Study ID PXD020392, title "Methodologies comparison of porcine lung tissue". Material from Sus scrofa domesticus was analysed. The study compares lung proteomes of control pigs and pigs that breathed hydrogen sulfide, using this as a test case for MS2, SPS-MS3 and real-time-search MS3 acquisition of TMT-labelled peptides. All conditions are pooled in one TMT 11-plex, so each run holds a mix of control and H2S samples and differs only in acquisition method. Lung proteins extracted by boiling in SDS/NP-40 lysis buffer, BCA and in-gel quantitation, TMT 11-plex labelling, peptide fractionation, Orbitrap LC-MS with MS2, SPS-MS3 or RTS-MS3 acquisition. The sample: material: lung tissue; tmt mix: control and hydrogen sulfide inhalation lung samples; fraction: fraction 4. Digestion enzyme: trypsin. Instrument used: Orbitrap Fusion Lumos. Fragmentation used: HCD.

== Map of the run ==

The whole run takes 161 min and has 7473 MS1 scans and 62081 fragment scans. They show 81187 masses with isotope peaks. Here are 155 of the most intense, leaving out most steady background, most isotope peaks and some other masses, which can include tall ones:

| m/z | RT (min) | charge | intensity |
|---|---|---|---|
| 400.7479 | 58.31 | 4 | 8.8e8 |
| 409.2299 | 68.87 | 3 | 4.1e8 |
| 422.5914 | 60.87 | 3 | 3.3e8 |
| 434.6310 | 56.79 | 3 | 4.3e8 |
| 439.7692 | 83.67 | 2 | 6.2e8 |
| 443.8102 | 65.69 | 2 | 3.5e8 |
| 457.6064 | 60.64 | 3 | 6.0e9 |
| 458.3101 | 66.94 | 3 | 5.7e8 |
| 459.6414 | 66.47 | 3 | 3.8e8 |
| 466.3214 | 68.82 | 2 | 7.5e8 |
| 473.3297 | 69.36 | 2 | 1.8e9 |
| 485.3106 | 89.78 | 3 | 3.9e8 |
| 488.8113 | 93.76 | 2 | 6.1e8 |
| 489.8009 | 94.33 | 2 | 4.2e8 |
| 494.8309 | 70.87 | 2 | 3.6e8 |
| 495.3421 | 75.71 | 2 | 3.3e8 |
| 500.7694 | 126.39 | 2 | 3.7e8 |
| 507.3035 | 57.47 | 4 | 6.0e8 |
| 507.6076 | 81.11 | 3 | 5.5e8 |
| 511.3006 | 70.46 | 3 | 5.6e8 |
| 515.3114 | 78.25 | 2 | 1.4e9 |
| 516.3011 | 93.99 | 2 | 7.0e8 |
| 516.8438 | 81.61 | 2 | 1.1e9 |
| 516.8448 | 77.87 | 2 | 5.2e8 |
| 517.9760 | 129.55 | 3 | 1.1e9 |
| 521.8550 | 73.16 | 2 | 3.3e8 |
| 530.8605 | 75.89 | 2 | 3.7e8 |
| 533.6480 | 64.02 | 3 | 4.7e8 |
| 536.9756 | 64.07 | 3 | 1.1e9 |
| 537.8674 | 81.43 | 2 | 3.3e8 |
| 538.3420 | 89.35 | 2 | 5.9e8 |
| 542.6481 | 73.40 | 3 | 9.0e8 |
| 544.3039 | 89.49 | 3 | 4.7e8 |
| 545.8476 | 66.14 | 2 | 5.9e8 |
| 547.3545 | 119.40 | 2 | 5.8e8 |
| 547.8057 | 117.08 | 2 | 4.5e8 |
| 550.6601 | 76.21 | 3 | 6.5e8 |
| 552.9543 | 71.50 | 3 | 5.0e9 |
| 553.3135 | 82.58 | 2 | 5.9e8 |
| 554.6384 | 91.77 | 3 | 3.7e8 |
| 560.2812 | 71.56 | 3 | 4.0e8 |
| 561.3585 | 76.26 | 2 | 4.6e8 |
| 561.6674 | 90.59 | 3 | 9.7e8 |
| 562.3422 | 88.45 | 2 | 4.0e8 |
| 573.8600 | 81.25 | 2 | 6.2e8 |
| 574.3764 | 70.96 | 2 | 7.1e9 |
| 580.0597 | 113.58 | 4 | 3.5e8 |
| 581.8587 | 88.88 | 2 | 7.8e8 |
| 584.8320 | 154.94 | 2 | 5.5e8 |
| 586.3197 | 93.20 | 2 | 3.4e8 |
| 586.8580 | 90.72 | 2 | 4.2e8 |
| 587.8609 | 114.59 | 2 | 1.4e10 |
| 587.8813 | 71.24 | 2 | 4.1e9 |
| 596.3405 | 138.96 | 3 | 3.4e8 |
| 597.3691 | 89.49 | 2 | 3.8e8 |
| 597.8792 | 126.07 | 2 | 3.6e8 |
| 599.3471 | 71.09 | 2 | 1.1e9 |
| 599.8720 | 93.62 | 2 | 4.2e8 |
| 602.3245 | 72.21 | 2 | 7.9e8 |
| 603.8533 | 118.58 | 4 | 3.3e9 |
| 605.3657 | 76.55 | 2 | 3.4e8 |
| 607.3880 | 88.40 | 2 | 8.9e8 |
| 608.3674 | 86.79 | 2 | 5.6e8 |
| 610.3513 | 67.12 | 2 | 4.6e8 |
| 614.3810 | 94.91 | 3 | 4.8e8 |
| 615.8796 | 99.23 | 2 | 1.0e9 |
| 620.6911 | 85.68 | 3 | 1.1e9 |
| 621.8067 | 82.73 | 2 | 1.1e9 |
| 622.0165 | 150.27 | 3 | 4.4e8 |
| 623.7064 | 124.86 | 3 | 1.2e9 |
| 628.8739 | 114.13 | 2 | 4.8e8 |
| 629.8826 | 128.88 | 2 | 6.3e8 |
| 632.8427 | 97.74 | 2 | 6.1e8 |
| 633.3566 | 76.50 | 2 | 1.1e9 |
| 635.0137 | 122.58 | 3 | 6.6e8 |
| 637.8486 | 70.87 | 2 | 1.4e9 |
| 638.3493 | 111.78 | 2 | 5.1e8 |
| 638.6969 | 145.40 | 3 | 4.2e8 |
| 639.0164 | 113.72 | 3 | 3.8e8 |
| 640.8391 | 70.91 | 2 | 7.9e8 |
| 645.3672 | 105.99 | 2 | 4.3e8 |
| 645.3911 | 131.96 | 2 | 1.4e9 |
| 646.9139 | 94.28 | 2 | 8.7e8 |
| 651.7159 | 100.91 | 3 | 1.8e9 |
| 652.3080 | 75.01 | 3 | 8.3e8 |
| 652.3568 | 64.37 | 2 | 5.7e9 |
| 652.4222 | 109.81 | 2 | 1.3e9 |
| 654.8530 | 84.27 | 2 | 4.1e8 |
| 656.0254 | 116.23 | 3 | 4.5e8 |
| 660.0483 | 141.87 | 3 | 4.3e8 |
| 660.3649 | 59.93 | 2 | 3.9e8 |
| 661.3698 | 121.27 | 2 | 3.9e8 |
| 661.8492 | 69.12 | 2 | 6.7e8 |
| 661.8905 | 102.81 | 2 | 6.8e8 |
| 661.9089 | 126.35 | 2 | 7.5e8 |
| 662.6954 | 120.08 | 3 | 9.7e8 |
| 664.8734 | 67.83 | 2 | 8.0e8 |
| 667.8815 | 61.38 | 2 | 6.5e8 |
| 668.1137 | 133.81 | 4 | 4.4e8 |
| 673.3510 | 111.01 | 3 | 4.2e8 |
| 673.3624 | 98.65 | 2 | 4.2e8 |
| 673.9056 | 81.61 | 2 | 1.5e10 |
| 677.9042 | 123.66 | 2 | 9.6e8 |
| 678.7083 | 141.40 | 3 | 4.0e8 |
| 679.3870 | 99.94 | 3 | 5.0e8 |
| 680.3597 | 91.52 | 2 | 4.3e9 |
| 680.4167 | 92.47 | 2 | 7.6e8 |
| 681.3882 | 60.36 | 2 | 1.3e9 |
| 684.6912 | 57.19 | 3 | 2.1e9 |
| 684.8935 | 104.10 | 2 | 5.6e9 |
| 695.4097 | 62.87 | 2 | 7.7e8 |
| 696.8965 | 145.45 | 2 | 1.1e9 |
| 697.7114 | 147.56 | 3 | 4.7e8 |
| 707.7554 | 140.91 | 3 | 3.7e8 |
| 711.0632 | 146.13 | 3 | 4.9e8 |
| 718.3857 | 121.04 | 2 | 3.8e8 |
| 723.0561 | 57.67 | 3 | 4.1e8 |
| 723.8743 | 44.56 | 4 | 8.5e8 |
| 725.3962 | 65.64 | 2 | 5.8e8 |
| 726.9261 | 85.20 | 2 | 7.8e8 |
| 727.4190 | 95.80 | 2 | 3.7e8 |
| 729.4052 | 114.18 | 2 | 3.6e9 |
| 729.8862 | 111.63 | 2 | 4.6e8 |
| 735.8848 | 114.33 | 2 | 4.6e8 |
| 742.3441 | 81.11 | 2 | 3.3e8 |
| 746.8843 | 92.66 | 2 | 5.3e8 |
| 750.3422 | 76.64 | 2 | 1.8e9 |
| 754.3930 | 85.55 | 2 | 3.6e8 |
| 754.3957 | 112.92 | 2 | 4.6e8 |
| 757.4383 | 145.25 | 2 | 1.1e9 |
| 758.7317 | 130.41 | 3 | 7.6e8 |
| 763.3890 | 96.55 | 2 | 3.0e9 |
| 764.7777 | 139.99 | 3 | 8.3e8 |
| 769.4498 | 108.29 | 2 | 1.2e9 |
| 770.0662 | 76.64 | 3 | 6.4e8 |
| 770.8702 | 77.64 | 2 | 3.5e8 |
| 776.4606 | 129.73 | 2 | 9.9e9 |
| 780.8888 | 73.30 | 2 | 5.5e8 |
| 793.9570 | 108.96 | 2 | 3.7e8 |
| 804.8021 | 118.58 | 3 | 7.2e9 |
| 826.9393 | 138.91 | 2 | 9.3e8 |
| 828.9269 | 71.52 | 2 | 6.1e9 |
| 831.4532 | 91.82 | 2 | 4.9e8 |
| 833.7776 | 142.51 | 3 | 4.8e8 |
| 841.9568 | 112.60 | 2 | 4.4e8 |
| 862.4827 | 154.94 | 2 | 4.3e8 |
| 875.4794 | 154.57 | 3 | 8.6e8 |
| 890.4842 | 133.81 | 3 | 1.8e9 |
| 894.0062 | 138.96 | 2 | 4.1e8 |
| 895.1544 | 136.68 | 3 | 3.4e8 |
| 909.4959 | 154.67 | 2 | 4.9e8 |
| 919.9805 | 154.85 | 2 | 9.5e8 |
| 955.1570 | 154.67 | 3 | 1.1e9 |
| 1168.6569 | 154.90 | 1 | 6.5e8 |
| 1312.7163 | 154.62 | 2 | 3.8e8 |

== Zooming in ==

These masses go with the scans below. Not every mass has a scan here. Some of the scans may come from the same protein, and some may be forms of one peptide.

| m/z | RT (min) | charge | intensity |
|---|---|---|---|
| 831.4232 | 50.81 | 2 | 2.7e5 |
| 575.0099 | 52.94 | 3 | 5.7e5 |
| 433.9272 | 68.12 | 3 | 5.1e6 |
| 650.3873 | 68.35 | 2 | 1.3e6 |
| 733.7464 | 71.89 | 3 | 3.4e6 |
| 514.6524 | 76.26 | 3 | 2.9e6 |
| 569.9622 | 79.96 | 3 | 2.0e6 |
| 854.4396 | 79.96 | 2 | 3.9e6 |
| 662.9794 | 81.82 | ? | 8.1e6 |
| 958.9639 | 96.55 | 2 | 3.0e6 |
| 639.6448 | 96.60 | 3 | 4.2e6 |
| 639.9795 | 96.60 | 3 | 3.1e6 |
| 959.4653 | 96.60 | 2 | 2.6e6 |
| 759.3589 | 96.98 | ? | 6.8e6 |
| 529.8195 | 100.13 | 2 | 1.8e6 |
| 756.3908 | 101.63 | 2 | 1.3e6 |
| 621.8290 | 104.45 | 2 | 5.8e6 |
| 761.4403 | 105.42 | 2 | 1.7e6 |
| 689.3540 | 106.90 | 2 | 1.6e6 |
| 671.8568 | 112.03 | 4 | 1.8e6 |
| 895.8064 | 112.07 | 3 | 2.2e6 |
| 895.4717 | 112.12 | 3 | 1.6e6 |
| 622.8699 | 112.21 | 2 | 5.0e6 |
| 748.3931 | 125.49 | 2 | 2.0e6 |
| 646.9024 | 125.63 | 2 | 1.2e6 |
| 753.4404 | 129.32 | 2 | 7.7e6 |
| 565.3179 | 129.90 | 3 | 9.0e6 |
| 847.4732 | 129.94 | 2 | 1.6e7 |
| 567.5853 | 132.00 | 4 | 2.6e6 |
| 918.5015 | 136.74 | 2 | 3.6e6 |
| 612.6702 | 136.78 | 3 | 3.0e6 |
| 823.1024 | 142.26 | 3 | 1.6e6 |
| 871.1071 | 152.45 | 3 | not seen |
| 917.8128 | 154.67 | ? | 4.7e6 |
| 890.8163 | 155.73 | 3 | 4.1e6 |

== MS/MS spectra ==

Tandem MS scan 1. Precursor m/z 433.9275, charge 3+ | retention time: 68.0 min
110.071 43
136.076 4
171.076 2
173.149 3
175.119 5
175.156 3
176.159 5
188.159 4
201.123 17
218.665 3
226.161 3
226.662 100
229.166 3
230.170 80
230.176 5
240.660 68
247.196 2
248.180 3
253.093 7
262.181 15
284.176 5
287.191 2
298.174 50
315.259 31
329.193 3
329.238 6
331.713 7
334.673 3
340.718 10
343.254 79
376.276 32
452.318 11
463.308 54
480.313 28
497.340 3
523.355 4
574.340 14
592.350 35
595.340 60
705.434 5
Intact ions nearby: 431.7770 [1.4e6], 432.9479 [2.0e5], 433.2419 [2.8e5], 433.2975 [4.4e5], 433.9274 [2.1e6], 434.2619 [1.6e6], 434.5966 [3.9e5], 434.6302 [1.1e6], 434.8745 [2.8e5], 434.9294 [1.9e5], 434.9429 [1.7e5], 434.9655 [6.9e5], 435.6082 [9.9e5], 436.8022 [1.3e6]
Peak labels: 230.170 [whole tag], 343.254 [b1], 240.660 [b2^2], 595.340 [b3], 463.308 [y2], 298.174 [b3^2], 110.071 [imm H], 592.350 [y3], 376.276 [y1], 315.259 [a1], 480.313 [b2], 574.340 [y3-18], 452.318 [a2], 253.093 [int(HD)], 705.434 [y4]
Peptide: [TMT6plex]-LHDIESK[TMT6plex] (confident)

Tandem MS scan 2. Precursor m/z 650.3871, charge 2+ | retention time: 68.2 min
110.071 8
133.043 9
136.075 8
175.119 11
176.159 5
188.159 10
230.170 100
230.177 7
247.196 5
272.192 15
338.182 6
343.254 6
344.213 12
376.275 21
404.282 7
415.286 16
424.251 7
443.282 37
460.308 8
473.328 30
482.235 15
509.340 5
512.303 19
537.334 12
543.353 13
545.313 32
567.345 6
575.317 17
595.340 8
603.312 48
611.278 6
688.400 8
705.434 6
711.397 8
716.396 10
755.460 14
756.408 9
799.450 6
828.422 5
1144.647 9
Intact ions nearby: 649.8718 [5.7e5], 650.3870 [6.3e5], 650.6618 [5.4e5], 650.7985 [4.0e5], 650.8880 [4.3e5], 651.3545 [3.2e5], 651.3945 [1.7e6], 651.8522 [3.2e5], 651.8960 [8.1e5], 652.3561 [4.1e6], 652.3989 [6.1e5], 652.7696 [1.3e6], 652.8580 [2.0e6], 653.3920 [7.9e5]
The same neutral mass as scan 1, in a different charge state and at about the same time. Shared peaks include that scan's b1, b3, y1 and y4.
Peak labels: 230.170 [whole tag], 376.275 [y1], 575.317 [y3-17], 344.213 [y4-18^2], 595.340 [b3], 110.071 [imm H], 688.400 [y4-17], 705.434 [y4], 567.345 [a3], 343.254 [b1]
Peptide: [TMT6plex]-LHDIESK[TMT6plex] (probable)

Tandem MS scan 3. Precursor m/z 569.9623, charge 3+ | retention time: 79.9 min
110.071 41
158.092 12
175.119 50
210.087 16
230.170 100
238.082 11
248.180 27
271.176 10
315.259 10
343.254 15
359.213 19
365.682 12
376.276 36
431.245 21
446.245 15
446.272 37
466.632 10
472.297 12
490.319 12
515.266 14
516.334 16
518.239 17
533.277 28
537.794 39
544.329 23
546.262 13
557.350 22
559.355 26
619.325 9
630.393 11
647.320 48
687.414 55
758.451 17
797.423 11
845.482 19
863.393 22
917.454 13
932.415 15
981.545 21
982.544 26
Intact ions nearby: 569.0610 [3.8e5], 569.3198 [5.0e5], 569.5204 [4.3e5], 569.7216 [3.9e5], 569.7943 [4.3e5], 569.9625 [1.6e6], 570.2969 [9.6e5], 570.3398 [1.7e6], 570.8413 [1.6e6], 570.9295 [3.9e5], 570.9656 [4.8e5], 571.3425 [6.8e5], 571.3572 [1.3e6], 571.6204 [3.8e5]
Peak labels: 230.170 [whole tag], 687.414 [y7], 175.119 [y1], 647.320 [b4], 446.272 [y4], 533.277 [b3], 559.355 [y5], 863.393 [b6], 845.482 [y9], 359.213 [b1], 758.451 [y8], 446.245 [b2], 932.415 [b7-18], 515.266 [b3-18], 158.092 [y1-17], 630.393 [y6], 271.176 [y2-17], 619.325 [a4]
Peptide: [TMT6plex]-ESSNTDSAGALGTLR (confident)

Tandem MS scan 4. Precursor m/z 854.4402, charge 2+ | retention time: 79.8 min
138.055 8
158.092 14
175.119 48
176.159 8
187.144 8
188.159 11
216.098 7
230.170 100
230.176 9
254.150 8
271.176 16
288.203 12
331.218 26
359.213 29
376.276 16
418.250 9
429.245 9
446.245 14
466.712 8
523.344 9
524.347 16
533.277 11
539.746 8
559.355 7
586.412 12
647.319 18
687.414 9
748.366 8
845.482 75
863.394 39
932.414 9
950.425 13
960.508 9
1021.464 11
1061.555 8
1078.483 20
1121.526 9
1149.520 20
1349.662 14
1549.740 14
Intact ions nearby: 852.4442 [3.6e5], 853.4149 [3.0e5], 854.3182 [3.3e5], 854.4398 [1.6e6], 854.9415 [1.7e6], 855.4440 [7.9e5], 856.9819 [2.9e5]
Same neutral mass as scan 3, in a different charge state and at about the same time. The peaks in common include that scan's b2, b3, b4, b6, y1, y5, y7 and y9.
Peak labels: 230.170 [whole tag], 845.482 [y9], 175.119 [y1], 863.394 [b6], 359.213 [b1], 331.218 [a1], 1078.483 [b9], 1149.520 [b10], 647.319 [b4], 271.176 [y2-17], 158.092 [y1-17], 1349.662 [y14], 446.245 [b2], 950.425 [b7], 288.203 [y2], 1021.464 [b8], 533.277 [b3], 418.250 [a2], 932.414 [b7-18], 429.245 [y4-17], 960.508 [y10], 1121.526 [a10], 687.414 [y7], 1061.555 [y11], 748.366 [b5], 216.098 [int(NT)], 559.355 [y5]
Peptide: [TMT6plex]-ESSNTDSAGALGTLR (confident)

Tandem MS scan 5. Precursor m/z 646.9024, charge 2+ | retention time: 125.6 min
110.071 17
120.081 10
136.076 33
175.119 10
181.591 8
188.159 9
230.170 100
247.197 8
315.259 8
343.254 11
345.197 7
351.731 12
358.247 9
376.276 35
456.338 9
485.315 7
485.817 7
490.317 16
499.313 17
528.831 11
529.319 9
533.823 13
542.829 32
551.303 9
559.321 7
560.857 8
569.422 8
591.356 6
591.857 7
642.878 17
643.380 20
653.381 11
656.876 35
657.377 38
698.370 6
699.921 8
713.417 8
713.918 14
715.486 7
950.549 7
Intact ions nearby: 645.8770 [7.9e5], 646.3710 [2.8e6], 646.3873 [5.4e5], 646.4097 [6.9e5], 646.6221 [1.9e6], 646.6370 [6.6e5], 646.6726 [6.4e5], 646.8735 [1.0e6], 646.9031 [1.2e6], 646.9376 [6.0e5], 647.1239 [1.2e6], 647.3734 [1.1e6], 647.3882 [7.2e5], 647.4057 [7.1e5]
Peak labels: 230.170 [whole tag], 376.276 [y1], 343.254 [b1], 120.081 [imm F], 529.319 [b3], 315.259 [a1], 950.549 [y7]
Peptide: [TMT6plex]-IADFGLAK[TMT6plex] (likely); or [TMT6plex]-LADFGLAK[TMT6plex] (unlikely)
The I/L forms fit the peaks equally well.

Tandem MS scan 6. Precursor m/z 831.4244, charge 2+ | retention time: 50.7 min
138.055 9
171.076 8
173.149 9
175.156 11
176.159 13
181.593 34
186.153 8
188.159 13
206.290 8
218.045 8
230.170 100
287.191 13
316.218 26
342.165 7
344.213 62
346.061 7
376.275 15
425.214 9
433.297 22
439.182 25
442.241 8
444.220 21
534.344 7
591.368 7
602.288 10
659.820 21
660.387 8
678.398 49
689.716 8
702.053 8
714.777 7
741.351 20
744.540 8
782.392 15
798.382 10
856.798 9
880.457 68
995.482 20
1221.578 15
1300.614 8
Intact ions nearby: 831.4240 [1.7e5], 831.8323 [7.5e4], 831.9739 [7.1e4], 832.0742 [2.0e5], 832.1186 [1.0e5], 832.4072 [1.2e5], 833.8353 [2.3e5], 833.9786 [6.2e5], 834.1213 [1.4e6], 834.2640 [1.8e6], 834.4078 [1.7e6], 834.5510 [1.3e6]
Peak labels: 230.170 [whole tag], 880.457 [y7], 344.213 [b1], 678.398 [y5], 316.218 [a1], 439.182 [int(PPEN[Deamidated])], 433.297 [y2], 659.820 [y11^2], 995.482 [y8], 1221.578 [y10], 782.392 [b5], 376.275 [y1], 602.288 [y10-18^2], 1300.614 [y11-18], 660.387 [y5-18], 591.368 [y4], 534.344 [y3]
Peptide: [TMT6plex]-NPPEN[Deamidated]SDSGTGK[TMT6plex] (confident)

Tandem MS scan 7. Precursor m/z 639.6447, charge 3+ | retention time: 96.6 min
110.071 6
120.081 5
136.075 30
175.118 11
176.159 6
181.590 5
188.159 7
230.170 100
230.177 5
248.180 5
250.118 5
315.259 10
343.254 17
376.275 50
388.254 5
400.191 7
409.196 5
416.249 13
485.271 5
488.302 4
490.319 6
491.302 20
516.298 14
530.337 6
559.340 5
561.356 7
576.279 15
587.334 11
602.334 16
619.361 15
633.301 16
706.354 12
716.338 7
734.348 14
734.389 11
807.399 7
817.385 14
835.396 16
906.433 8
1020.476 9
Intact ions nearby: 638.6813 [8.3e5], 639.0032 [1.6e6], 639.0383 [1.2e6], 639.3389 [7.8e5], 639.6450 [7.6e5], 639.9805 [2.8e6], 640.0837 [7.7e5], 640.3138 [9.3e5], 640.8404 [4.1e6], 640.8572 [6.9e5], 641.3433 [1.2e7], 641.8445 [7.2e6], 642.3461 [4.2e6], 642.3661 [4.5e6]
Peak labels: 230.170 [whole tag], 376.275 [y1], 136.075 [imm Y], 491.302 [y2], 633.301 [b3], 835.396 [b5], 602.334 [y3-17], 619.361 [y3], 576.279 [b2], 817.385 [b5-18], 734.348 [b4], 416.249 [b1], 706.354 [a4], 734.389 [y4], 1020.476 [b7], 906.433 [b6], 807.399 [a5], 716.338 [b4-18], 388.254 [a1]
Peptide: [TMT6plex]-WC[Carbamidomethyl]GTTANYDQDK[TMT6plex] (confident)

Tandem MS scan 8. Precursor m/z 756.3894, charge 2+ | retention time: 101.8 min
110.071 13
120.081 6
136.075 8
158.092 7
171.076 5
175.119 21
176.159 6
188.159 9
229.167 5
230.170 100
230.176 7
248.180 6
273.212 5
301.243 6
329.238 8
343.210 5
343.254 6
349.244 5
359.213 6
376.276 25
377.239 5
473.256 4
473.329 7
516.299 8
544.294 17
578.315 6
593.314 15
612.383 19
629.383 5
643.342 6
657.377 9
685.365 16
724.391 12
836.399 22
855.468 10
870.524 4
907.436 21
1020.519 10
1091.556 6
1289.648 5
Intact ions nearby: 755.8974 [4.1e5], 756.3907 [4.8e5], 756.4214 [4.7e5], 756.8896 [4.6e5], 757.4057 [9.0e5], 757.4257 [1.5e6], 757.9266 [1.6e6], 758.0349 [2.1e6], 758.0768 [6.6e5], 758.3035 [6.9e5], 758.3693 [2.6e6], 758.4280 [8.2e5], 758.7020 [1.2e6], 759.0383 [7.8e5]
Peak labels: 230.170 [whole tag], 836.399 [b5], 907.436 [b6], 175.119 [y1], 612.383 [y6-64], 593.314 [b3], 724.391 [p-64^2], 855.468 [y8-64], 1020.519 [b7], 158.092 [y1-17], 1091.556 [b8], 120.081 [imm F], 377.239 [b1], 349.244 [a1]
Peptide: [TMT6plex]-FTDQDALAVM[Oxidation]R (confident)

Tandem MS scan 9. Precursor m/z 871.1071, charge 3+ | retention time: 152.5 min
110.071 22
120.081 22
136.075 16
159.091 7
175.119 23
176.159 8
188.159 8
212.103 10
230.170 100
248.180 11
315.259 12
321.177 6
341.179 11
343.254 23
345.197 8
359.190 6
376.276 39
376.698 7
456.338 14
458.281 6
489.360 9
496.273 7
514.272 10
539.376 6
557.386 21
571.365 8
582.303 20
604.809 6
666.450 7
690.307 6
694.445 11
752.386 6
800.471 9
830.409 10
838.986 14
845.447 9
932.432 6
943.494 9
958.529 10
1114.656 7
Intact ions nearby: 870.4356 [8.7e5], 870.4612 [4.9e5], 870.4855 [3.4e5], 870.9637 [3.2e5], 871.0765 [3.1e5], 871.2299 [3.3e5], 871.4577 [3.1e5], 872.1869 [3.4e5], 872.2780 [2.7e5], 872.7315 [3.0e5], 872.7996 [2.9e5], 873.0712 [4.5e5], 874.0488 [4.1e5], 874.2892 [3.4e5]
Peak labels: 230.170 [whole tag], 175.119 [y1], 110.071 [imm H], 120.081 [imm F], 341.179 [b4^2], 376.698 [b5^2], 496.273 [b2], 752.386 [b5]
Peptide: [TMT6plex]-EHQGAFLSNDLFFEAQMLQR picked at isotope +1 (possible); or [TMT6plex]-IFC[Carbamidomethyl]GDLGNEVNDDILARAFSR (unlikely)
Another sequence also explains some of the peaks.

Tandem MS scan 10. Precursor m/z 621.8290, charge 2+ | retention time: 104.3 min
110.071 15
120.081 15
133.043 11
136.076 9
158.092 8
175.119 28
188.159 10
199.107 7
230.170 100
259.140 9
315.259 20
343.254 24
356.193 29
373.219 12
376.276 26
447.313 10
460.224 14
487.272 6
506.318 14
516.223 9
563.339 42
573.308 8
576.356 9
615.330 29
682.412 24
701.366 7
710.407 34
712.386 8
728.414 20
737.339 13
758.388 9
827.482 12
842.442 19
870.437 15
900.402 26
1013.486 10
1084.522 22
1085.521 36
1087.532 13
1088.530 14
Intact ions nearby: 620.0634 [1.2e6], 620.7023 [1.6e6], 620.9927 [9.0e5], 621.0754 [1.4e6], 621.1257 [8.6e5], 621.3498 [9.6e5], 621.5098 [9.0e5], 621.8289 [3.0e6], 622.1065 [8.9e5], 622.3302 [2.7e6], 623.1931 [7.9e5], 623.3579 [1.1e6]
Peak labels: 230.170 [whole tag], 563.339 [b3], 710.407 [b4], 356.193 [y3-17], 175.119 [y1], 900.402 [y7], 343.254 [b1], 682.412 [a4], 315.259 [a1], 842.442 [a5], 120.081 [imm F], 870.437 [b5], 506.318 [b2], 737.339 [y6], 373.219 [y3], 133.043 [imm C(cam)], 136.076 [imm Y], 516.223 [y4-17], 259.140 [y2-17], 158.092 [y1-17], 199.107 [int(PT)]
Peptide: [TMT6plex]-LYGFC[Carbamidomethyl]PTR (confident)
Probable co-eluting peptide: [TMT6plex]-DDLQGAQSEIEAK[TMT6plex], charge 3, m/z 621.34; its peaks: 376.276 [y1], 447.313 [y2], 460.224 [b2], 573.308 [b3], 576.356 [y3], 701.366 [b4], 758.388 [b5]

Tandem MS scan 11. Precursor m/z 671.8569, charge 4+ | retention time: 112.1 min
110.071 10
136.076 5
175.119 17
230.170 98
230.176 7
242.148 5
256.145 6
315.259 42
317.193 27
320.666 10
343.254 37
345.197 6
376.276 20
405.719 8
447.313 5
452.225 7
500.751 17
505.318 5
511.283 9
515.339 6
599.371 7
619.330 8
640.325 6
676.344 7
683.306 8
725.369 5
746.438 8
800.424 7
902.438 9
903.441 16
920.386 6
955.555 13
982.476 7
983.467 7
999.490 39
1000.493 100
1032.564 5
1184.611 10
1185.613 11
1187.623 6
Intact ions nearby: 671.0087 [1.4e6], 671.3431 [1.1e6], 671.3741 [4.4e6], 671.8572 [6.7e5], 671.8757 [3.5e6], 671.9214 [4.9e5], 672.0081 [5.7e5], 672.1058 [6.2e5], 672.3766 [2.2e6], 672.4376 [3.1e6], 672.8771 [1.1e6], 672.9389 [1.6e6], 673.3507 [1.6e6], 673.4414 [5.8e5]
Peak labels: 230.170 [whole tag], 175.119 [y1], 110.071 [imm H], 746.438 [b5], 619.330 [b10^2], 800.424 [y8], 599.371 [b4], 725.369 [b12^2]
Peptide: [TMT6plex]-NLAAFPAAHDPDPAVPAPTATPSAR (probable)
Probable co-eluting peptide: [TMT6plex]-IPPEMIDAAR, charge 2, m/z 671.37; its peaks: 317.193 [y3], 676.344 [y6], 902.438 [y8], 999.490 [y9]

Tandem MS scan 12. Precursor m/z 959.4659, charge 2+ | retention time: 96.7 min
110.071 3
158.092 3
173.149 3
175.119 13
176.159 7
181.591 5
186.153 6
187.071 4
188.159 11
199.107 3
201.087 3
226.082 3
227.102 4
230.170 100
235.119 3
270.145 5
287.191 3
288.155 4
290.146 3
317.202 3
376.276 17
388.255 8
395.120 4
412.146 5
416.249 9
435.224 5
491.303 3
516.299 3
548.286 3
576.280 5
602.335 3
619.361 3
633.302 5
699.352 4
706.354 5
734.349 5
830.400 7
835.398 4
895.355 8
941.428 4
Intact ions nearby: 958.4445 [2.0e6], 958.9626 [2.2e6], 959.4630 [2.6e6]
Peak labels: 230.170 [whole tag], 376.276 [y1], 416.249 [b1], 388.255 [a1], 633.302 [b3], 576.280 [b2], 706.354 [a4], 734.349 [b4], 835.398 [b5], 548.286 [a2], 619.361 [y3], 602.335 [y3-17], 491.303 [y2]
Peptide: [TMT6plex]-WC[Carbamidomethyl]GTTANYDQDK[TMT6plex] picked at isotope +1 (confident)

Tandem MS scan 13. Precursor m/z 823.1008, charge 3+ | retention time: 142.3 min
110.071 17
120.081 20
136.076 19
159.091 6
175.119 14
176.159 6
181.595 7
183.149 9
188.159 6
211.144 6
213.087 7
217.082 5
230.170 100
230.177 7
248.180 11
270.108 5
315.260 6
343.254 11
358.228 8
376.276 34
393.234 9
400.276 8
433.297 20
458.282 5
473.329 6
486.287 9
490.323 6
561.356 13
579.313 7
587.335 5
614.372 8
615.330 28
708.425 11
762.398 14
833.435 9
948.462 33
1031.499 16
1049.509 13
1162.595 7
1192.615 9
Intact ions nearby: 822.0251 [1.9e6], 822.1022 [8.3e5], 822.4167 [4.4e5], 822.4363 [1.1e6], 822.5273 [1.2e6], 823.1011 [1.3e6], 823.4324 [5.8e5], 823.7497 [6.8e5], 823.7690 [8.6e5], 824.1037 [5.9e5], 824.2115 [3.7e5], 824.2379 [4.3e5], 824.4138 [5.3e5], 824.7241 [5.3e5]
Peak labels: 230.170 [whole tag], 376.276 [y1], 948.462 [b6], 615.330 [b3], 433.297 [y2], 120.081 [imm F], 1031.499 [b7-18], 762.398 [b4], 1049.509 [b7], 561.356 [y3], 708.425 [y4], 183.149 [int(LP-28)], 486.287 [b2], 1192.615 [y9], 833.435 [b5], 358.228 [b1], 213.087 [int(PD)], 1162.595 [b8], 211.144 [int(LP)], 587.335 [a3], 217.082 [int(DT)]
Peptide: [TMT6plex]-QQEFADTLLPDSNAFQGK[TMT6plex] (confident)

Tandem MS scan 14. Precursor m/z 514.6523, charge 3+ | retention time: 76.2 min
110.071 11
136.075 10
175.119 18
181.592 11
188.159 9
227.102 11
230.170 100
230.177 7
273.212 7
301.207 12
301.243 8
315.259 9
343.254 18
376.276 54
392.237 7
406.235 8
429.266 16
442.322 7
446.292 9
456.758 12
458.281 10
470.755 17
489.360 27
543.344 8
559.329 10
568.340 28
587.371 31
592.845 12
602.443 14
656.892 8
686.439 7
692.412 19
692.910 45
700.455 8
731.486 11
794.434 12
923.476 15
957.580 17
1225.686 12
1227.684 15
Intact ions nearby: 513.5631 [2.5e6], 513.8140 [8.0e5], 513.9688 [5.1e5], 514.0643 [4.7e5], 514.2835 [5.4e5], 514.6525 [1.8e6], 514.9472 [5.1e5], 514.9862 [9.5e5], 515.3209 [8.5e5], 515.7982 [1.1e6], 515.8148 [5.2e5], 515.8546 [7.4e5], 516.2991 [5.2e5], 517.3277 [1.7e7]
Peak labels: 230.170 [whole tag], 376.276 [y1], 568.340 [b3-17], 489.360 [y2], 470.755 [b6^2], 957.580 [y6], 429.266 [b2], 923.476 [b6-17], 602.443 [y3], 301.207 [b1], 794.434 [b5-17], 731.486 [y4], 406.235 [b5^2], 273.212 [a1]
Peptide: [TMT6plex]-AQRPEELLK[TMT6plex] (confident)

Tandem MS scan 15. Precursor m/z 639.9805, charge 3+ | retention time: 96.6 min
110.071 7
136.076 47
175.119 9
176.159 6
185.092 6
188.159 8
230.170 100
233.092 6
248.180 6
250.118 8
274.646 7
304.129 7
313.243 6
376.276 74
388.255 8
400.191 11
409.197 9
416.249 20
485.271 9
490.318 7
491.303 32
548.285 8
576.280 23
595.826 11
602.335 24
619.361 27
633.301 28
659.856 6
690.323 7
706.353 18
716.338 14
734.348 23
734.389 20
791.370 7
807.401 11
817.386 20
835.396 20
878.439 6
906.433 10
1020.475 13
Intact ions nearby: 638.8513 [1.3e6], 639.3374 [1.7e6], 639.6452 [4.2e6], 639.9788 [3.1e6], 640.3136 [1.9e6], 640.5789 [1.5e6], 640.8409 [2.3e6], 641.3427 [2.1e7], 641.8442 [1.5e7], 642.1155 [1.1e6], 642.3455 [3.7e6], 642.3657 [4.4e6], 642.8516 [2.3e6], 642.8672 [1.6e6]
Peak labels: 230.170 [whole tag], 376.276 [y1], 136.076 [imm Y], 491.303 [y2], 633.301 [b3], 619.361 [y3], 602.335 [y3-17], 734.348 [b4], 576.280 [b2], 835.396 [b5], 734.389 [y4], 416.249 [b1], 817.386 [b5-18], 706.353 [a4], 716.338 [b4-18], 1020.475 [b7], 807.401 [a5], 906.433 [b6], 548.285 [a2], 388.255 [a1], 878.439 [a6]
Peptide: [TMT6plex]-WC[Carbamidomethyl]GTTANYDQDK[TMT6plex] picked at isotope +1 (confident)

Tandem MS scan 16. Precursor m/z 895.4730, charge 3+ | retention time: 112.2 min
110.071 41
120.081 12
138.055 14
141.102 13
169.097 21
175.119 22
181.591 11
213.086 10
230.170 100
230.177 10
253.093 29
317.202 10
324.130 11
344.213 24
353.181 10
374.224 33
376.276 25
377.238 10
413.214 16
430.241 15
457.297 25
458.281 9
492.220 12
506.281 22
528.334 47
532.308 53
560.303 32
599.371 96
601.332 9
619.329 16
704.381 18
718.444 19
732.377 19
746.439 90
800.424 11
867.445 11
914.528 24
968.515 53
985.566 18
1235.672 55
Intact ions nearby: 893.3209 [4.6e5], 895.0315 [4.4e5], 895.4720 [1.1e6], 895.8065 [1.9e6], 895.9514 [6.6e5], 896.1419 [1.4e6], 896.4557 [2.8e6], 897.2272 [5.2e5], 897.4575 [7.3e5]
Same neutral mass as scan 11, in a different charge state and at about the same time. The peaks in common include that scan's b4, b5, b10^2, y1 and y8.
Peak labels: 230.170 [whole tag], 599.371 [b4], 746.439 [b5], 1235.672 [y13], 968.515 [y10], 528.334 [b3], 110.071 [imm H], 253.093 [int(HD)], 457.297 [b2], 344.213 [b1], 914.528 [b7], 175.119 [y1], 169.097 [int(PA)], 718.444 [a5], 985.566 [b8], 619.329 [b10^2], 413.214 [y4-17], 430.241 [y4], 141.102 [int(PA-28)], 492.220 [int(PAAHD)], 120.081 [imm F], 324.130 [int(AHD)], 800.424 [y8], 213.086 [int(DP)]
Peptide: [TMT6plex]-NLAAFPAAHDPDPAVPAPTATPSAR (confident)

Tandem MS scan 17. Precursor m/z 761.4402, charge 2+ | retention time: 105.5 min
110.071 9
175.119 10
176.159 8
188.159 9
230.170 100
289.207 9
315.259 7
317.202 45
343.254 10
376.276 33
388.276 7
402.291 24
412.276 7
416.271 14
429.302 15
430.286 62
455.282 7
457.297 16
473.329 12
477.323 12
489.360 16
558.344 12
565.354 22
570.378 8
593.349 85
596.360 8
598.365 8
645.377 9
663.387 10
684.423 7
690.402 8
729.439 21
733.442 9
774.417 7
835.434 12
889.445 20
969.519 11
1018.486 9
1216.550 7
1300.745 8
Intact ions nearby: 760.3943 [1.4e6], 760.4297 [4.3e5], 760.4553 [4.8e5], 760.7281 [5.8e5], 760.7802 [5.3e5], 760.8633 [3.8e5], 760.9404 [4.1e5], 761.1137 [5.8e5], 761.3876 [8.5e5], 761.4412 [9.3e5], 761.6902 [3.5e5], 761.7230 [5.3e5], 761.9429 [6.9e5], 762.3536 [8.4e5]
Peak labels: 230.170 [whole tag], 376.276 [y1], 729.439 [p-64^2], 489.360 [y2], 457.297 [b3], 429.302 [a3], 969.519 [b8-64], 570.378 [b4], 684.423 [b5]
Peptide: [TMT6plex]-GGLLNM[Oxidation]SDLK[TMT6plex] (probable)

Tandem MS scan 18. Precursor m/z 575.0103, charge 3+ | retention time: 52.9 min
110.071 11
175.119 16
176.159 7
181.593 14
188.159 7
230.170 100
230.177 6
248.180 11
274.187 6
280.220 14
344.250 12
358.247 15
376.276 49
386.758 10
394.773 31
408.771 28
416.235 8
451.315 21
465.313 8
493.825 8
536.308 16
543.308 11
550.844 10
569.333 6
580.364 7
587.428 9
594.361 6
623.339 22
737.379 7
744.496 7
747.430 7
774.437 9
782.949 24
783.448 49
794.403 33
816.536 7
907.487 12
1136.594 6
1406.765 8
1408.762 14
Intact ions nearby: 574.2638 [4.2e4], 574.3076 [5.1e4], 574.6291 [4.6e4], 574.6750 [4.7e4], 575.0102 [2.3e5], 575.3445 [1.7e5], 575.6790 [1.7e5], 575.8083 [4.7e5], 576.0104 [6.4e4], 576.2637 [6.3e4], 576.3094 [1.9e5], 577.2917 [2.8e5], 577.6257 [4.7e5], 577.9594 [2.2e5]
Peak labels: 230.170 [whole tag], 376.276 [y1], 794.403 [y5], 408.771 [b3^2], 623.339 [y3], 536.308 [y2], 358.247 [b2^2], 907.487 [y6], 550.844 [b6^2], 587.428 [b1], 493.825 [b5^2], 465.313 [b4^2], 816.536 [b3], 737.379 [y4], 1136.594 [y8], 569.333 [p-17^3], 594.361 [b7^2]
Peptide: [TMT6plex]-K[TMT6plex]QTIGNSC[Carbamidomethyl]K[TMT6plex] (confident)

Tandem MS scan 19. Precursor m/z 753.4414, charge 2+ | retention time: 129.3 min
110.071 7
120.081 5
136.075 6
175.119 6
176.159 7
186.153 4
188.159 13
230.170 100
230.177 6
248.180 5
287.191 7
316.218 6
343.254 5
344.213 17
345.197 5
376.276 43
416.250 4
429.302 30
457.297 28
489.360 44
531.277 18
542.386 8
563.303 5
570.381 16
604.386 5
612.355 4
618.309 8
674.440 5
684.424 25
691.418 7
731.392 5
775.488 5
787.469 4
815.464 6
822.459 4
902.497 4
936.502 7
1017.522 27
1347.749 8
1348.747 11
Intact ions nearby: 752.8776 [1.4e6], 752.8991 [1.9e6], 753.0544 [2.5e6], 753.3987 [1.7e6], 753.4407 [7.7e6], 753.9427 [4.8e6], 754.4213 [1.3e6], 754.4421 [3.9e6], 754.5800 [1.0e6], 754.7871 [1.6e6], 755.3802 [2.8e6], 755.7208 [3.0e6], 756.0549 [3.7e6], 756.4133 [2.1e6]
Against scan 17, this peptide measures about 16.00 Da lighter. Shared peaks include scan 17's b3, b4, b5, y1 and y2.
Peak labels: 230.170 [whole tag], 489.360 [y2], 376.276 [y1], 429.302 [a3], 457.297 [b3], 1017.522 [b8], 684.424 [b5], 344.213 [b2], 570.381 [b4], 542.386 [a4], 691.418 [y4], 287.191 [b1], 936.502 [y6], 316.218 [a2], 815.464 [b6], 604.386 [y3], 822.459 [y5], 902.497 [b7], 787.469 [a6]
Peptide: [TMT6plex]-GGLLNMSDLK[TMT6plex] (confident)

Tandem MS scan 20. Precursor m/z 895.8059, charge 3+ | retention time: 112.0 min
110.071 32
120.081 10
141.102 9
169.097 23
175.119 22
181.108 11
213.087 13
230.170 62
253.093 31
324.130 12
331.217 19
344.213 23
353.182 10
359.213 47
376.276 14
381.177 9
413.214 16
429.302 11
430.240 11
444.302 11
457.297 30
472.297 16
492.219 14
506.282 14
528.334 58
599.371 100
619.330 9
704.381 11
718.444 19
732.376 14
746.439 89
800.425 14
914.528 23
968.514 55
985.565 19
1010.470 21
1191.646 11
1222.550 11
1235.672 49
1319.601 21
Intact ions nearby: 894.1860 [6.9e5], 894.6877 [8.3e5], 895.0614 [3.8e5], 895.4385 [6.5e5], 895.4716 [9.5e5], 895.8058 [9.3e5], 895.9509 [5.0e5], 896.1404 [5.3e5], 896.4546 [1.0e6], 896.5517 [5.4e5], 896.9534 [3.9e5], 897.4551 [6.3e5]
Peak labels: 599.371 [b4], 746.439 [b5], 230.170 [whole tag], 528.334 [b3], 968.514 [y10], 1235.672 [y13], 110.071 [imm H], 253.093 [int(HD)], 457.297 [b2], 344.213 [b1], 914.528 [b7], 169.097 [int(PA)], 175.119 [y1], 718.444 [a5], 985.565 [b8], 413.214 [y4-17], 800.425 [y8], 492.219 [int(PAAHD)], 213.087 [int(DP)], 324.130 [int(AHD)], 430.240 [y4], 429.302 [a2], 120.081 [imm F], 141.102 [int(PA-28)], 381.177 [int(PDPA)], 619.330 [b10^2]
Peptide: [TMT6plex]-NLAAFPAAHDPDPAVPAPTATPSAR picked at isotope +1 (confident)

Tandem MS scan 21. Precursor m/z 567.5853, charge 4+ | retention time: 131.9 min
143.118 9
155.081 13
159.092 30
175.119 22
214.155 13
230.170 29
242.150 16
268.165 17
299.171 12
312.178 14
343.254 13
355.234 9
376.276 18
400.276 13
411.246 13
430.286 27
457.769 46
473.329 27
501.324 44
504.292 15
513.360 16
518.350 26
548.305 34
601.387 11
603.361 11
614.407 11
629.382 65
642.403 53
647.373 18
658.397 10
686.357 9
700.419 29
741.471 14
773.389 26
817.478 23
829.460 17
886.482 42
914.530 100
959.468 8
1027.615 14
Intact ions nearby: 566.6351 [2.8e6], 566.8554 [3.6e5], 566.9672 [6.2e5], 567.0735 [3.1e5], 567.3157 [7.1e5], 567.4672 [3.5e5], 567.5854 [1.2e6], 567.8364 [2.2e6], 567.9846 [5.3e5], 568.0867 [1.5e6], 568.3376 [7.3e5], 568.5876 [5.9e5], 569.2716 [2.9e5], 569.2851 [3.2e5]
Peak labels: 914.530 [y8], 629.382 [b4], 457.769 [y8^2], 501.324 [b3], 886.482 [b7], 548.305 [y4], 230.170 [whole tag], 700.419 [b5], 473.329 [a3], 430.286 [b2], 817.478 [y7], 175.119 [y1], 647.373 [y5], 268.165 [int(LPG)], 829.460 [b6], 242.150 [int(LQ)], 504.292 [int(PGLVH)], 312.178 [y2], 1027.615 [y9], 343.254 [b1], 411.246 [y3], 214.155 [int(LQ-28)], 155.081 [int(PG)], 299.171 [int(GLQ)], 601.387 [a4], 603.361 [int(PGLVHV)], 355.234 [int(LQL)]
Peptide: [TMT6plex]-LSAQAEGLQLLPGLVHVHR (confident)
Probable co-eluting peptide: [TMT6plex]-GILEVWSTQQGPR, charge 3, m/z 567.32; its peaks: 400.276 [b2], 513.360 [b3], 642.403 [b4], 686.357 [y6], 741.471 [b5], 773.389 [y7], 959.468 [y8]

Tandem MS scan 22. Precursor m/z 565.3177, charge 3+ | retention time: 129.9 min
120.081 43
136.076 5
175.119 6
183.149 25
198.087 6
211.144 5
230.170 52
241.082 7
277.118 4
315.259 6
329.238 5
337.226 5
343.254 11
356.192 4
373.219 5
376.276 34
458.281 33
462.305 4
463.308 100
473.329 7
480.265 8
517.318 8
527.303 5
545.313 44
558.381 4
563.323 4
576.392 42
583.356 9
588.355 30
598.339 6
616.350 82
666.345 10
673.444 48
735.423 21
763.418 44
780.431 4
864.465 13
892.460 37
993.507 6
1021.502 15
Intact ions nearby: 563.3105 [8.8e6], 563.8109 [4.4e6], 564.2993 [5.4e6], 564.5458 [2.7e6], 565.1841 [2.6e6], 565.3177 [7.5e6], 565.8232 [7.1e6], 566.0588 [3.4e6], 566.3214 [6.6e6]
Peak labels: 463.308 [y2], 616.350 [b4], 230.170 [whole tag], 673.444 [y4], 763.418 [b5], 545.313 [b3], 120.081 [imm F], 576.392 [y3], 892.460 [b6], 376.276 [y1], 458.281 [b2], 588.355 [a4], 183.149 [int(PL-28)], 735.423 [a5], 1021.502 [b7], 864.465 [a6], 343.254 [b1], 517.318 [a3], 993.507 [a7], 315.259 [a1], 598.339 [b4-18], 527.303 [b3-18], 211.144 [int(PL)], 337.226 [y4^2], 558.381 [y3-18], 277.118 [int(FE)]
Peptide: [TMT6plex]-LDSAFEEPLSK[TMT6plex] (confident)

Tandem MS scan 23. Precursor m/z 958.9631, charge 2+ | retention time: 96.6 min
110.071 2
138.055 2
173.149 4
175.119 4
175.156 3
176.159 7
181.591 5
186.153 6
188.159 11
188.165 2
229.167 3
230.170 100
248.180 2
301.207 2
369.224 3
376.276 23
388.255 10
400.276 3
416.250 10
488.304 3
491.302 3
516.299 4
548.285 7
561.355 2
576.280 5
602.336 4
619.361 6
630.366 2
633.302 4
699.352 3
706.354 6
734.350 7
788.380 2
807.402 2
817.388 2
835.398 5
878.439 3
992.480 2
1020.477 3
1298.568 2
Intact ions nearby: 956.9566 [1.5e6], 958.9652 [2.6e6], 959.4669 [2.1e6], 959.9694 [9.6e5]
Same neutral mass as scan 7, in a different charge state and at about the same time. Shared peaks include that scan's b2, b3, b4, b5, b7, y1, y2 and y3.
Peak labels: 230.170 [whole tag], 376.276 [y1], 416.250 [b1], 388.255 [a1], 548.285 [a2], 734.350 [b4], 706.354 [a4], 619.361 [y3], 576.280 [b2], 835.398 [b5], 633.302 [b3], 602.336 [y3-17], 491.302 [y2], 1020.477 [b7], 807.402 [a5], 992.480 [a7], 817.388 [b5-18], 1298.568 [b9]
Peptide: [TMT6plex]-WC[Carbamidomethyl]GTTANYDQDK[TMT6plex] (confident)

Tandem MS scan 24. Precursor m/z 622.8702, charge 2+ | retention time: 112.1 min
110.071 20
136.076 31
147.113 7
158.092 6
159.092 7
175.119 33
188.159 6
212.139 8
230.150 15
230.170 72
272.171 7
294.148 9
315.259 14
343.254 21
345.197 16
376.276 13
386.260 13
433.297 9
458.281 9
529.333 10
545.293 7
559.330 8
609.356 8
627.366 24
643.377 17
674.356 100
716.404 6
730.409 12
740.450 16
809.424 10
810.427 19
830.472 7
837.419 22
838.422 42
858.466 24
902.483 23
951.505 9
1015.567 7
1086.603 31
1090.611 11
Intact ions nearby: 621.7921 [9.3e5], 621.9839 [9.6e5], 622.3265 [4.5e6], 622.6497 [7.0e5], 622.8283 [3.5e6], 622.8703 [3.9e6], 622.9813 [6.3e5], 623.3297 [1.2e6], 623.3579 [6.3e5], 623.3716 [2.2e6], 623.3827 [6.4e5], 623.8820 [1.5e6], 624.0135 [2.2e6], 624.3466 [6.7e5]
Peak labels: 230.170 [whole tag], 175.119 [y1], 858.466 [b5], 902.483 [y7], 343.254 [b1], 643.377 [b3], 315.259 [a1], 730.409 [b4], 529.333 [b2], 159.092 [imm W], 830.472 [a5], 716.404 [y6], 158.092 [y1-17]
Peptide: [TMT6plex]-IWNSQLVR (confident)

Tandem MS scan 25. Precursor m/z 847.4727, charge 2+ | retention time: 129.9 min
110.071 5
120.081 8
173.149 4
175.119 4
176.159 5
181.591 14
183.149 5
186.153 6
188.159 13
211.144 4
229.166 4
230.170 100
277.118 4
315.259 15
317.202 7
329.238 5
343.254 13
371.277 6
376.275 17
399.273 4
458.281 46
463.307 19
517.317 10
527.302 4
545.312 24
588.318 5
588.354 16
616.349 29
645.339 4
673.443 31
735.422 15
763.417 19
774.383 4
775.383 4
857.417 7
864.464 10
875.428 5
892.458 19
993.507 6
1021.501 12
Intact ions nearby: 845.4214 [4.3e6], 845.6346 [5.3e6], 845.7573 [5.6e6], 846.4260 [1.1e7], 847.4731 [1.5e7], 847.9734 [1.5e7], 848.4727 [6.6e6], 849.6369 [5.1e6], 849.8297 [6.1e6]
The same neutral mass as scan 22, in a different charge state and at about the same time. Shared peaks include scan 22's b3, b4, b5, b6, b7, y1, y2 and y4.
Peak labels: 230.170 [whole tag], 458.281 [b2], 673.443 [y4], 616.349 [b4], 545.312 [b3], 463.307 [y2], 892.458 [b6], 763.417 [b5], 376.275 [y1], 588.354 [a4], 735.422 [a5], 315.259 [a1], 343.254 [b1], 1021.501 [b7], 864.464 [a6], 517.317 [a3], 120.081 [imm F], 993.507 [a7], 183.149 [int(PL-28)], 277.118 [int(FE)], 211.144 [int(PL)], 527.302 [b3-18]
Peptide: [TMT6plex]-LDSAFEEPLSK[TMT6plex] (confident)

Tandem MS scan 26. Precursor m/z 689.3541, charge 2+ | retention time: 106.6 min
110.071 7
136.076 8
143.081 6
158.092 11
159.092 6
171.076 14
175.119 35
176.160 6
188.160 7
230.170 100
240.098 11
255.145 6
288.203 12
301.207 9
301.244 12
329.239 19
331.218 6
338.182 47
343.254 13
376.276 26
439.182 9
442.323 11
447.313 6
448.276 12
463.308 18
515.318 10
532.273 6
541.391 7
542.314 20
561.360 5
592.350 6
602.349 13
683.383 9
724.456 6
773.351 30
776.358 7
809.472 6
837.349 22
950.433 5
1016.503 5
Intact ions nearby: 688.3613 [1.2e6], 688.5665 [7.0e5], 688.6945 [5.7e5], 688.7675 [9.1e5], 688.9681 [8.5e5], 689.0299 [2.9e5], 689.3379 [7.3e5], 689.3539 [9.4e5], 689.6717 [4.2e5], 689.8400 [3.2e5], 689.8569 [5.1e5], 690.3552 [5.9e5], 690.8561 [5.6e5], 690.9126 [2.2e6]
Peak labels: 230.170 [whole tag], 338.182 [y2], 175.119 [y1], 329.239 [b1], 602.349 [b3], 301.244 [a1], 158.092 [y1-17], 515.318 [b2], 439.182 [int(PPED)], 136.076 [imm Y], 776.358 [y6], 159.092 [imm W]
Peptide: [TMT6plex]-VWSPPEDYR (confident)

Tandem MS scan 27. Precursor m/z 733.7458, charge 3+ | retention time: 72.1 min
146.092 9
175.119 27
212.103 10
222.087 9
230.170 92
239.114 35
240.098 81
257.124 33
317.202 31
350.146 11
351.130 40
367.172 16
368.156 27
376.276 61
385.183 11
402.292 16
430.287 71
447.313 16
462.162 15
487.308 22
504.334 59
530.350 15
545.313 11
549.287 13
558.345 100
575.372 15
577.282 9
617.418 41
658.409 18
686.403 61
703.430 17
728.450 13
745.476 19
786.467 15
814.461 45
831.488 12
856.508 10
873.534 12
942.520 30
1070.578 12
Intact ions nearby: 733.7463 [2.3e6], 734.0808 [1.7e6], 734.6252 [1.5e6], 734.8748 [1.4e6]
Peak labels: 558.345 [b3], 230.170 [whole tag], 430.287 [b2], 376.276 [y1], 686.403 [b4], 504.334 [y2], 814.461 [b5], 617.418 [y3], 257.124 [int(QQ)], 317.202 [b1], 942.520 [b6], 487.308 [y2-17], 745.476 [y4], 658.409 [a4], 402.292 [a2], 786.467 [a5], 530.350 [a3], 728.450 [y4-17], 1070.578 [b7], 873.534 [y5], 385.183 [int(QQQ)], 856.508 [y5-17]
Peptide: [TMT6plex]-SLQQQQQQQQQLQK[TMT6plex] (confident)

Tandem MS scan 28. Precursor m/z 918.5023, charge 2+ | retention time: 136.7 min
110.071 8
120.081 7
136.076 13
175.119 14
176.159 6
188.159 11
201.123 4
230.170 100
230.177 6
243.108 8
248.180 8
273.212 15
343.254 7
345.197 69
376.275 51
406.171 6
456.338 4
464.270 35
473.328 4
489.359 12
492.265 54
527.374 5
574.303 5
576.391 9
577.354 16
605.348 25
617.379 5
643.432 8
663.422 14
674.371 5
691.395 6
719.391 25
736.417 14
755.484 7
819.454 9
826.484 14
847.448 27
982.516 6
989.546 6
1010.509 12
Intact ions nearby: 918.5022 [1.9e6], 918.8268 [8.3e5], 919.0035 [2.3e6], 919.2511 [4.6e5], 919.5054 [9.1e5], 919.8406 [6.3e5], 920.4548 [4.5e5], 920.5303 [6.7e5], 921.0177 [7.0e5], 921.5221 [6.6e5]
Peak labels: 230.170 [whole tag], 345.197 [b1], 492.265 [b2], 376.275 [y1], 464.270 [a2], 847.448 [b5], 719.391 [b4], 605.348 [b3], 577.354 [a3], 826.484 [y5], 663.422 [y4], 136.076 [imm Y], 489.359 [y2], 1010.509 [b6], 819.454 [a5], 576.391 [y3], 243.108 [int(NQ)], 120.081 [imm F], 982.516 [a6], 691.395 [a4], 406.171 [int(NQY)], 989.546 [y6], 201.123 [int(SI)]
Peptide: [TMT6plex]-DFINQYYSSIK[TMT6plex] (confident)

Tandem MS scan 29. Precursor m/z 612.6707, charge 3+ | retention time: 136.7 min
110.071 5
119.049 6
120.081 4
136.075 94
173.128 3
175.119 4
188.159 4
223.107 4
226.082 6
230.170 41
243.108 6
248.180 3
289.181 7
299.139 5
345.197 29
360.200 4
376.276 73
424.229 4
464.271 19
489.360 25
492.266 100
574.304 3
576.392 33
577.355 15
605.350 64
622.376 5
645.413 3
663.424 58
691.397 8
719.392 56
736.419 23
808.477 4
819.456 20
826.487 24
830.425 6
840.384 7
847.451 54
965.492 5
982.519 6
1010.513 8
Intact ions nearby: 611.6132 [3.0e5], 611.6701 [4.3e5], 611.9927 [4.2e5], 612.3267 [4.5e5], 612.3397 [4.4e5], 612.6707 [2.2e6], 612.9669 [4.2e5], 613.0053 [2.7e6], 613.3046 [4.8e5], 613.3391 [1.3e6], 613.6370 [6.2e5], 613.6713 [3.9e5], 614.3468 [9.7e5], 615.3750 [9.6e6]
The same neutral mass as scan 28, in a different charge state and at about the same time. Recurring here: scan 28's b4, b5, b6, y1, y2, y3, y4 and y5.
Peak labels: 492.266 [b2], 136.075 [imm Y], 376.276 [y1], 605.350 [b3], 663.424 [y4], 719.392 [b4], 847.451 [b5], 230.170 [whole tag], 576.392 [y3], 345.197 [b1], 489.360 [y2], 826.487 [y5], 819.456 [a5], 464.271 [a2], 577.355 [a3], 691.397 [a4], 1010.513 [b6], 830.425 [b5-17], 982.519 [a6], 243.108 [int(NQ)], 120.081 [imm F], 808.477 [y5-18], 645.413 [y4-18]
Peptide: [TMT6plex]-DFINQYYSSIK[TMT6plex] (confident)

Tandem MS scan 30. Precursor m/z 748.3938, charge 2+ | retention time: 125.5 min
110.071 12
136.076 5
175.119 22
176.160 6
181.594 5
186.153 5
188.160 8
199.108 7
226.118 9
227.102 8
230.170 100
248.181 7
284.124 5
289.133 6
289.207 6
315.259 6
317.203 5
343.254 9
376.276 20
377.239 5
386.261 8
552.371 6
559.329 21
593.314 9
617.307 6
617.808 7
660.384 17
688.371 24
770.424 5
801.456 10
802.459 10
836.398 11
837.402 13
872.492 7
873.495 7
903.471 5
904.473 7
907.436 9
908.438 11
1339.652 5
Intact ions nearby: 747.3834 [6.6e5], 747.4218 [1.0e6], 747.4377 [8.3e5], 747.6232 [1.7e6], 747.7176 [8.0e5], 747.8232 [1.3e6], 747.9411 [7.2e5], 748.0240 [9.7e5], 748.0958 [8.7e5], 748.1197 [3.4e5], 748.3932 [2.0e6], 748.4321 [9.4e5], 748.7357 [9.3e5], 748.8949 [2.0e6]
Against scan 8, the neutral mass is about 15.99 Da lighter. Recurring here: that scan's b1, b3, b5, b6 and y1.
Peak labels: 230.170 [whole tag], 175.119 [y1], 660.384 [y6], 836.398 [b5], 908.438 [b6+i], 907.436 [b6], 593.314 [b3], 289.133 [y2-17], 377.239 [b1], 903.471 [y8]
Peptide: [TMT6plex]-FTDQDALAVMR (confident)

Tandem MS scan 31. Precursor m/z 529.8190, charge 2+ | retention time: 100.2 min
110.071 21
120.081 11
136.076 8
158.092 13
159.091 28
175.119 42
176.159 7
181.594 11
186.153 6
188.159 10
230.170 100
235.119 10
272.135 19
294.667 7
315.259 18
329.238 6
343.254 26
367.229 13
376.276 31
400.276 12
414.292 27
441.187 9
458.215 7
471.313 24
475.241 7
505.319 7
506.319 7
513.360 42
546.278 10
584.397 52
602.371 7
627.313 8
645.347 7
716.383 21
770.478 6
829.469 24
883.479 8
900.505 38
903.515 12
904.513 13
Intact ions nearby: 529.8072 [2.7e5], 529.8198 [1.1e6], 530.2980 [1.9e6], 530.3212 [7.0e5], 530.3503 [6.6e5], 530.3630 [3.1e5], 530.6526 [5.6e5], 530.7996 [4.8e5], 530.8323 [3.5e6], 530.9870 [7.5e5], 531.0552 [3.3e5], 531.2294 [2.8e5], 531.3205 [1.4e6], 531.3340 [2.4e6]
Peak labels: 230.170 [whole tag], 584.397 [b4], 175.119 [y1], 513.360 [b3], 159.091 [imm W], 414.292 [b2], 343.254 [b1], 716.383 [y6], 272.135 [y2-17], 315.259 [a1], 158.092 [y1-17], 546.278 [y4], 475.241 [y3], 458.215 [y3-17], 645.347 [y5], 770.478 [b5]
Peptide: [TMT6plex]-LAVAWNR (confident)

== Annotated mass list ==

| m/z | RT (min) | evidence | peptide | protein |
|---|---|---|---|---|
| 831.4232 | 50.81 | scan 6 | [TMT6plex]-NPPEN[Deamidated]SDSGTGK[TMT6plex] | Eukaryotic translation initiation factor 5 (A0A8D0TWR5) |
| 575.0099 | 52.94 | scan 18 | [TMT6plex]-K[TMT6plex]QTIGNSC[Carbamidomethyl]K[TMT6plex] | Eukaryotic translation initiation factor 5 (A0A8D0TWR5) |
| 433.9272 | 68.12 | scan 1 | [TMT6plex]-LHDIESK[TMT6plex] | NOS3 |
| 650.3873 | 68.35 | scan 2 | [TMT6plex]-LHDIESK[TMT6plex] | NOS3 |
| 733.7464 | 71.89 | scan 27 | [TMT6plex]-SLQQQQQQQQQLQK[TMT6plex] | MINK1 |
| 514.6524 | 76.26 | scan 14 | [TMT6plex]-AQRPEELLK[TMT6plex] | JAK3 |
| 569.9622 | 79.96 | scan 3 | [TMT6plex]-ESSNTDSAGALGTLR | NOS3 |
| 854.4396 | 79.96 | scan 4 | [TMT6plex]-ESSNTDSAGALGTLR | NOS3 |
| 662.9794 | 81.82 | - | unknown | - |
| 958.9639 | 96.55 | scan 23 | [TMT6plex]-WC[Carbamidomethyl]GTTANYDQDK[TMT6plex] | MMP9 |
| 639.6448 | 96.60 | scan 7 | [TMT6plex]-WC[Carbamidomethyl]GTTANYDQDK[TMT6plex] | MMP9 |
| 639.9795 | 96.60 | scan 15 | [TMT6plex]-WC[Carbamidomethyl]GTTANYDQDK[TMT6plex] picked at isotope +1 | MMP9 |
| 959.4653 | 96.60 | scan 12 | [TMT6plex]-WC[Carbamidomethyl]GTTANYDQDK[TMT6plex] picked at isotope +1 | MMP9 |
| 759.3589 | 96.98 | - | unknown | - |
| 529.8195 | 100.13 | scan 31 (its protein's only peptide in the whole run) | [TMT6plex]-LAVAWNR | Transient receptor potential cation channel subfamily M member 2 (A0A8D0VME6) (rests on one peptide) |
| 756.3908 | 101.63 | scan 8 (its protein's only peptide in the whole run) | [TMT6plex]-FTDQDALAVM[Oxidation]R | AIG1-type G domain-containing protein (A0A8D0RLY0) (rests on one peptide) |
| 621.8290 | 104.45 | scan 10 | [TMT6plex]-LYGFC[Carbamidomethyl]PTR | MMP9 |
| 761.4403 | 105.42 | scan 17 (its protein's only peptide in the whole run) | [TMT6plex]-GGLLNM[Oxidation]SDLK[TMT6plex] | SCD (rests on one peptide) |
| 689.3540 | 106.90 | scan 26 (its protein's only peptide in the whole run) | [TMT6plex]-VWSPPEDYR | MRPL13 (rests on one peptide) |
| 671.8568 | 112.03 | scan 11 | [TMT6plex]-NLAAFPAAHDPDPAVPAPTATPSAR | MINK1 |
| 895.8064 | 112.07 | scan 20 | [TMT6plex]-NLAAFPAAHDPDPAVPAPTATPSAR picked at isotope +1 | MINK1 |
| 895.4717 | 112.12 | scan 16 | [TMT6plex]-NLAAFPAAHDPDPAVPAPTATPSAR | MINK1 |
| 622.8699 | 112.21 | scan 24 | [TMT6plex]-IWNSQLVR | NOS3 |
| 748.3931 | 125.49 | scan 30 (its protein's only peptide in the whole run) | [TMT6plex]-FTDQDALAVMR | AIG1-type G domain-containing protein (A0A8D0RLY0) (rests on one peptide) |
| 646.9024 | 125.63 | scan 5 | [TMT6plex]-IADFGLAK[TMT6plex] (I or L uncertain) | JAK3 |
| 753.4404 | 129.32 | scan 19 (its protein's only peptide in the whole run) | [TMT6plex]-GGLLNMSDLK[TMT6plex] | SCD (rests on one peptide) |
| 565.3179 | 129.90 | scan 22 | [TMT6plex]-LDSAFEEPLSK[TMT6plex] | MMP9 |
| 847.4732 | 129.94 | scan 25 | [TMT6plex]-LDSAFEEPLSK[TMT6plex] | MMP9 |
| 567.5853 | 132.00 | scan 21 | [TMT6plex]-LSAQAEGLQLLPGLVHVHR | a variant or close relative of NOS3 |
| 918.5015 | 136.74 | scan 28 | [TMT6plex]-DFINQYYSSIK[TMT6plex] | NOS3 |
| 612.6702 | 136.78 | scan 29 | [TMT6plex]-DFINQYYSSIK[TMT6plex] | NOS3 |
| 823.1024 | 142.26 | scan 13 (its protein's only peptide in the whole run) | [TMT6plex]-QQEFADTLLPDSNAFQGK[TMT6plex] | DNAJC16 (rests on one peptide) |
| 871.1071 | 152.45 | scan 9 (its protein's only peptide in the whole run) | [TMT6plex]-EHQGAFLSNDLFFEAQMLQR picked at isotope +1 (uncertain) | AIG1-type G domain-containing protein (A0A8D0RLY0), if the peptide is right (rests on one peptide) |
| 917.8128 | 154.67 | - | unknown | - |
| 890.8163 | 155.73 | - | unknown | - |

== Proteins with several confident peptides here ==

- Scans 1, 2, 3, 4, 21, 24, 28 and 29: 5 peptides of Nitric oxide synthase 3 (NOS3, Q28969) or of its close relatives.
- Scans 5 and 14: 2 peptides of Tyrosine-protein kinase (JAK3, A0A0B8RZF9). These scans cover residues 178-186 and 964-971 of its 1103 residues.
- Scans 6 and 18: 2 peptides of Eukaryotic translation initiation factor 5 (A0A8D0TWR5). These scans cover residues 115-123 and 144-155 of its 431 residues.
- Scans 7, 10, 12, 15, 22, 23 and 25: 3 peptides of Matrix metalloproteinase-9 (MMP9, A0A8D1V1A7). These scans cover residues 343-362 and 599-609 of its 739 residues.
- Scans 11, 16, 20 and 27: 2 peptides of non-specific serine/threonine protein kinase (MINK1, A0A8D2C8T6). These scans cover residues 507-520 and 639-663 of its 1369 residues.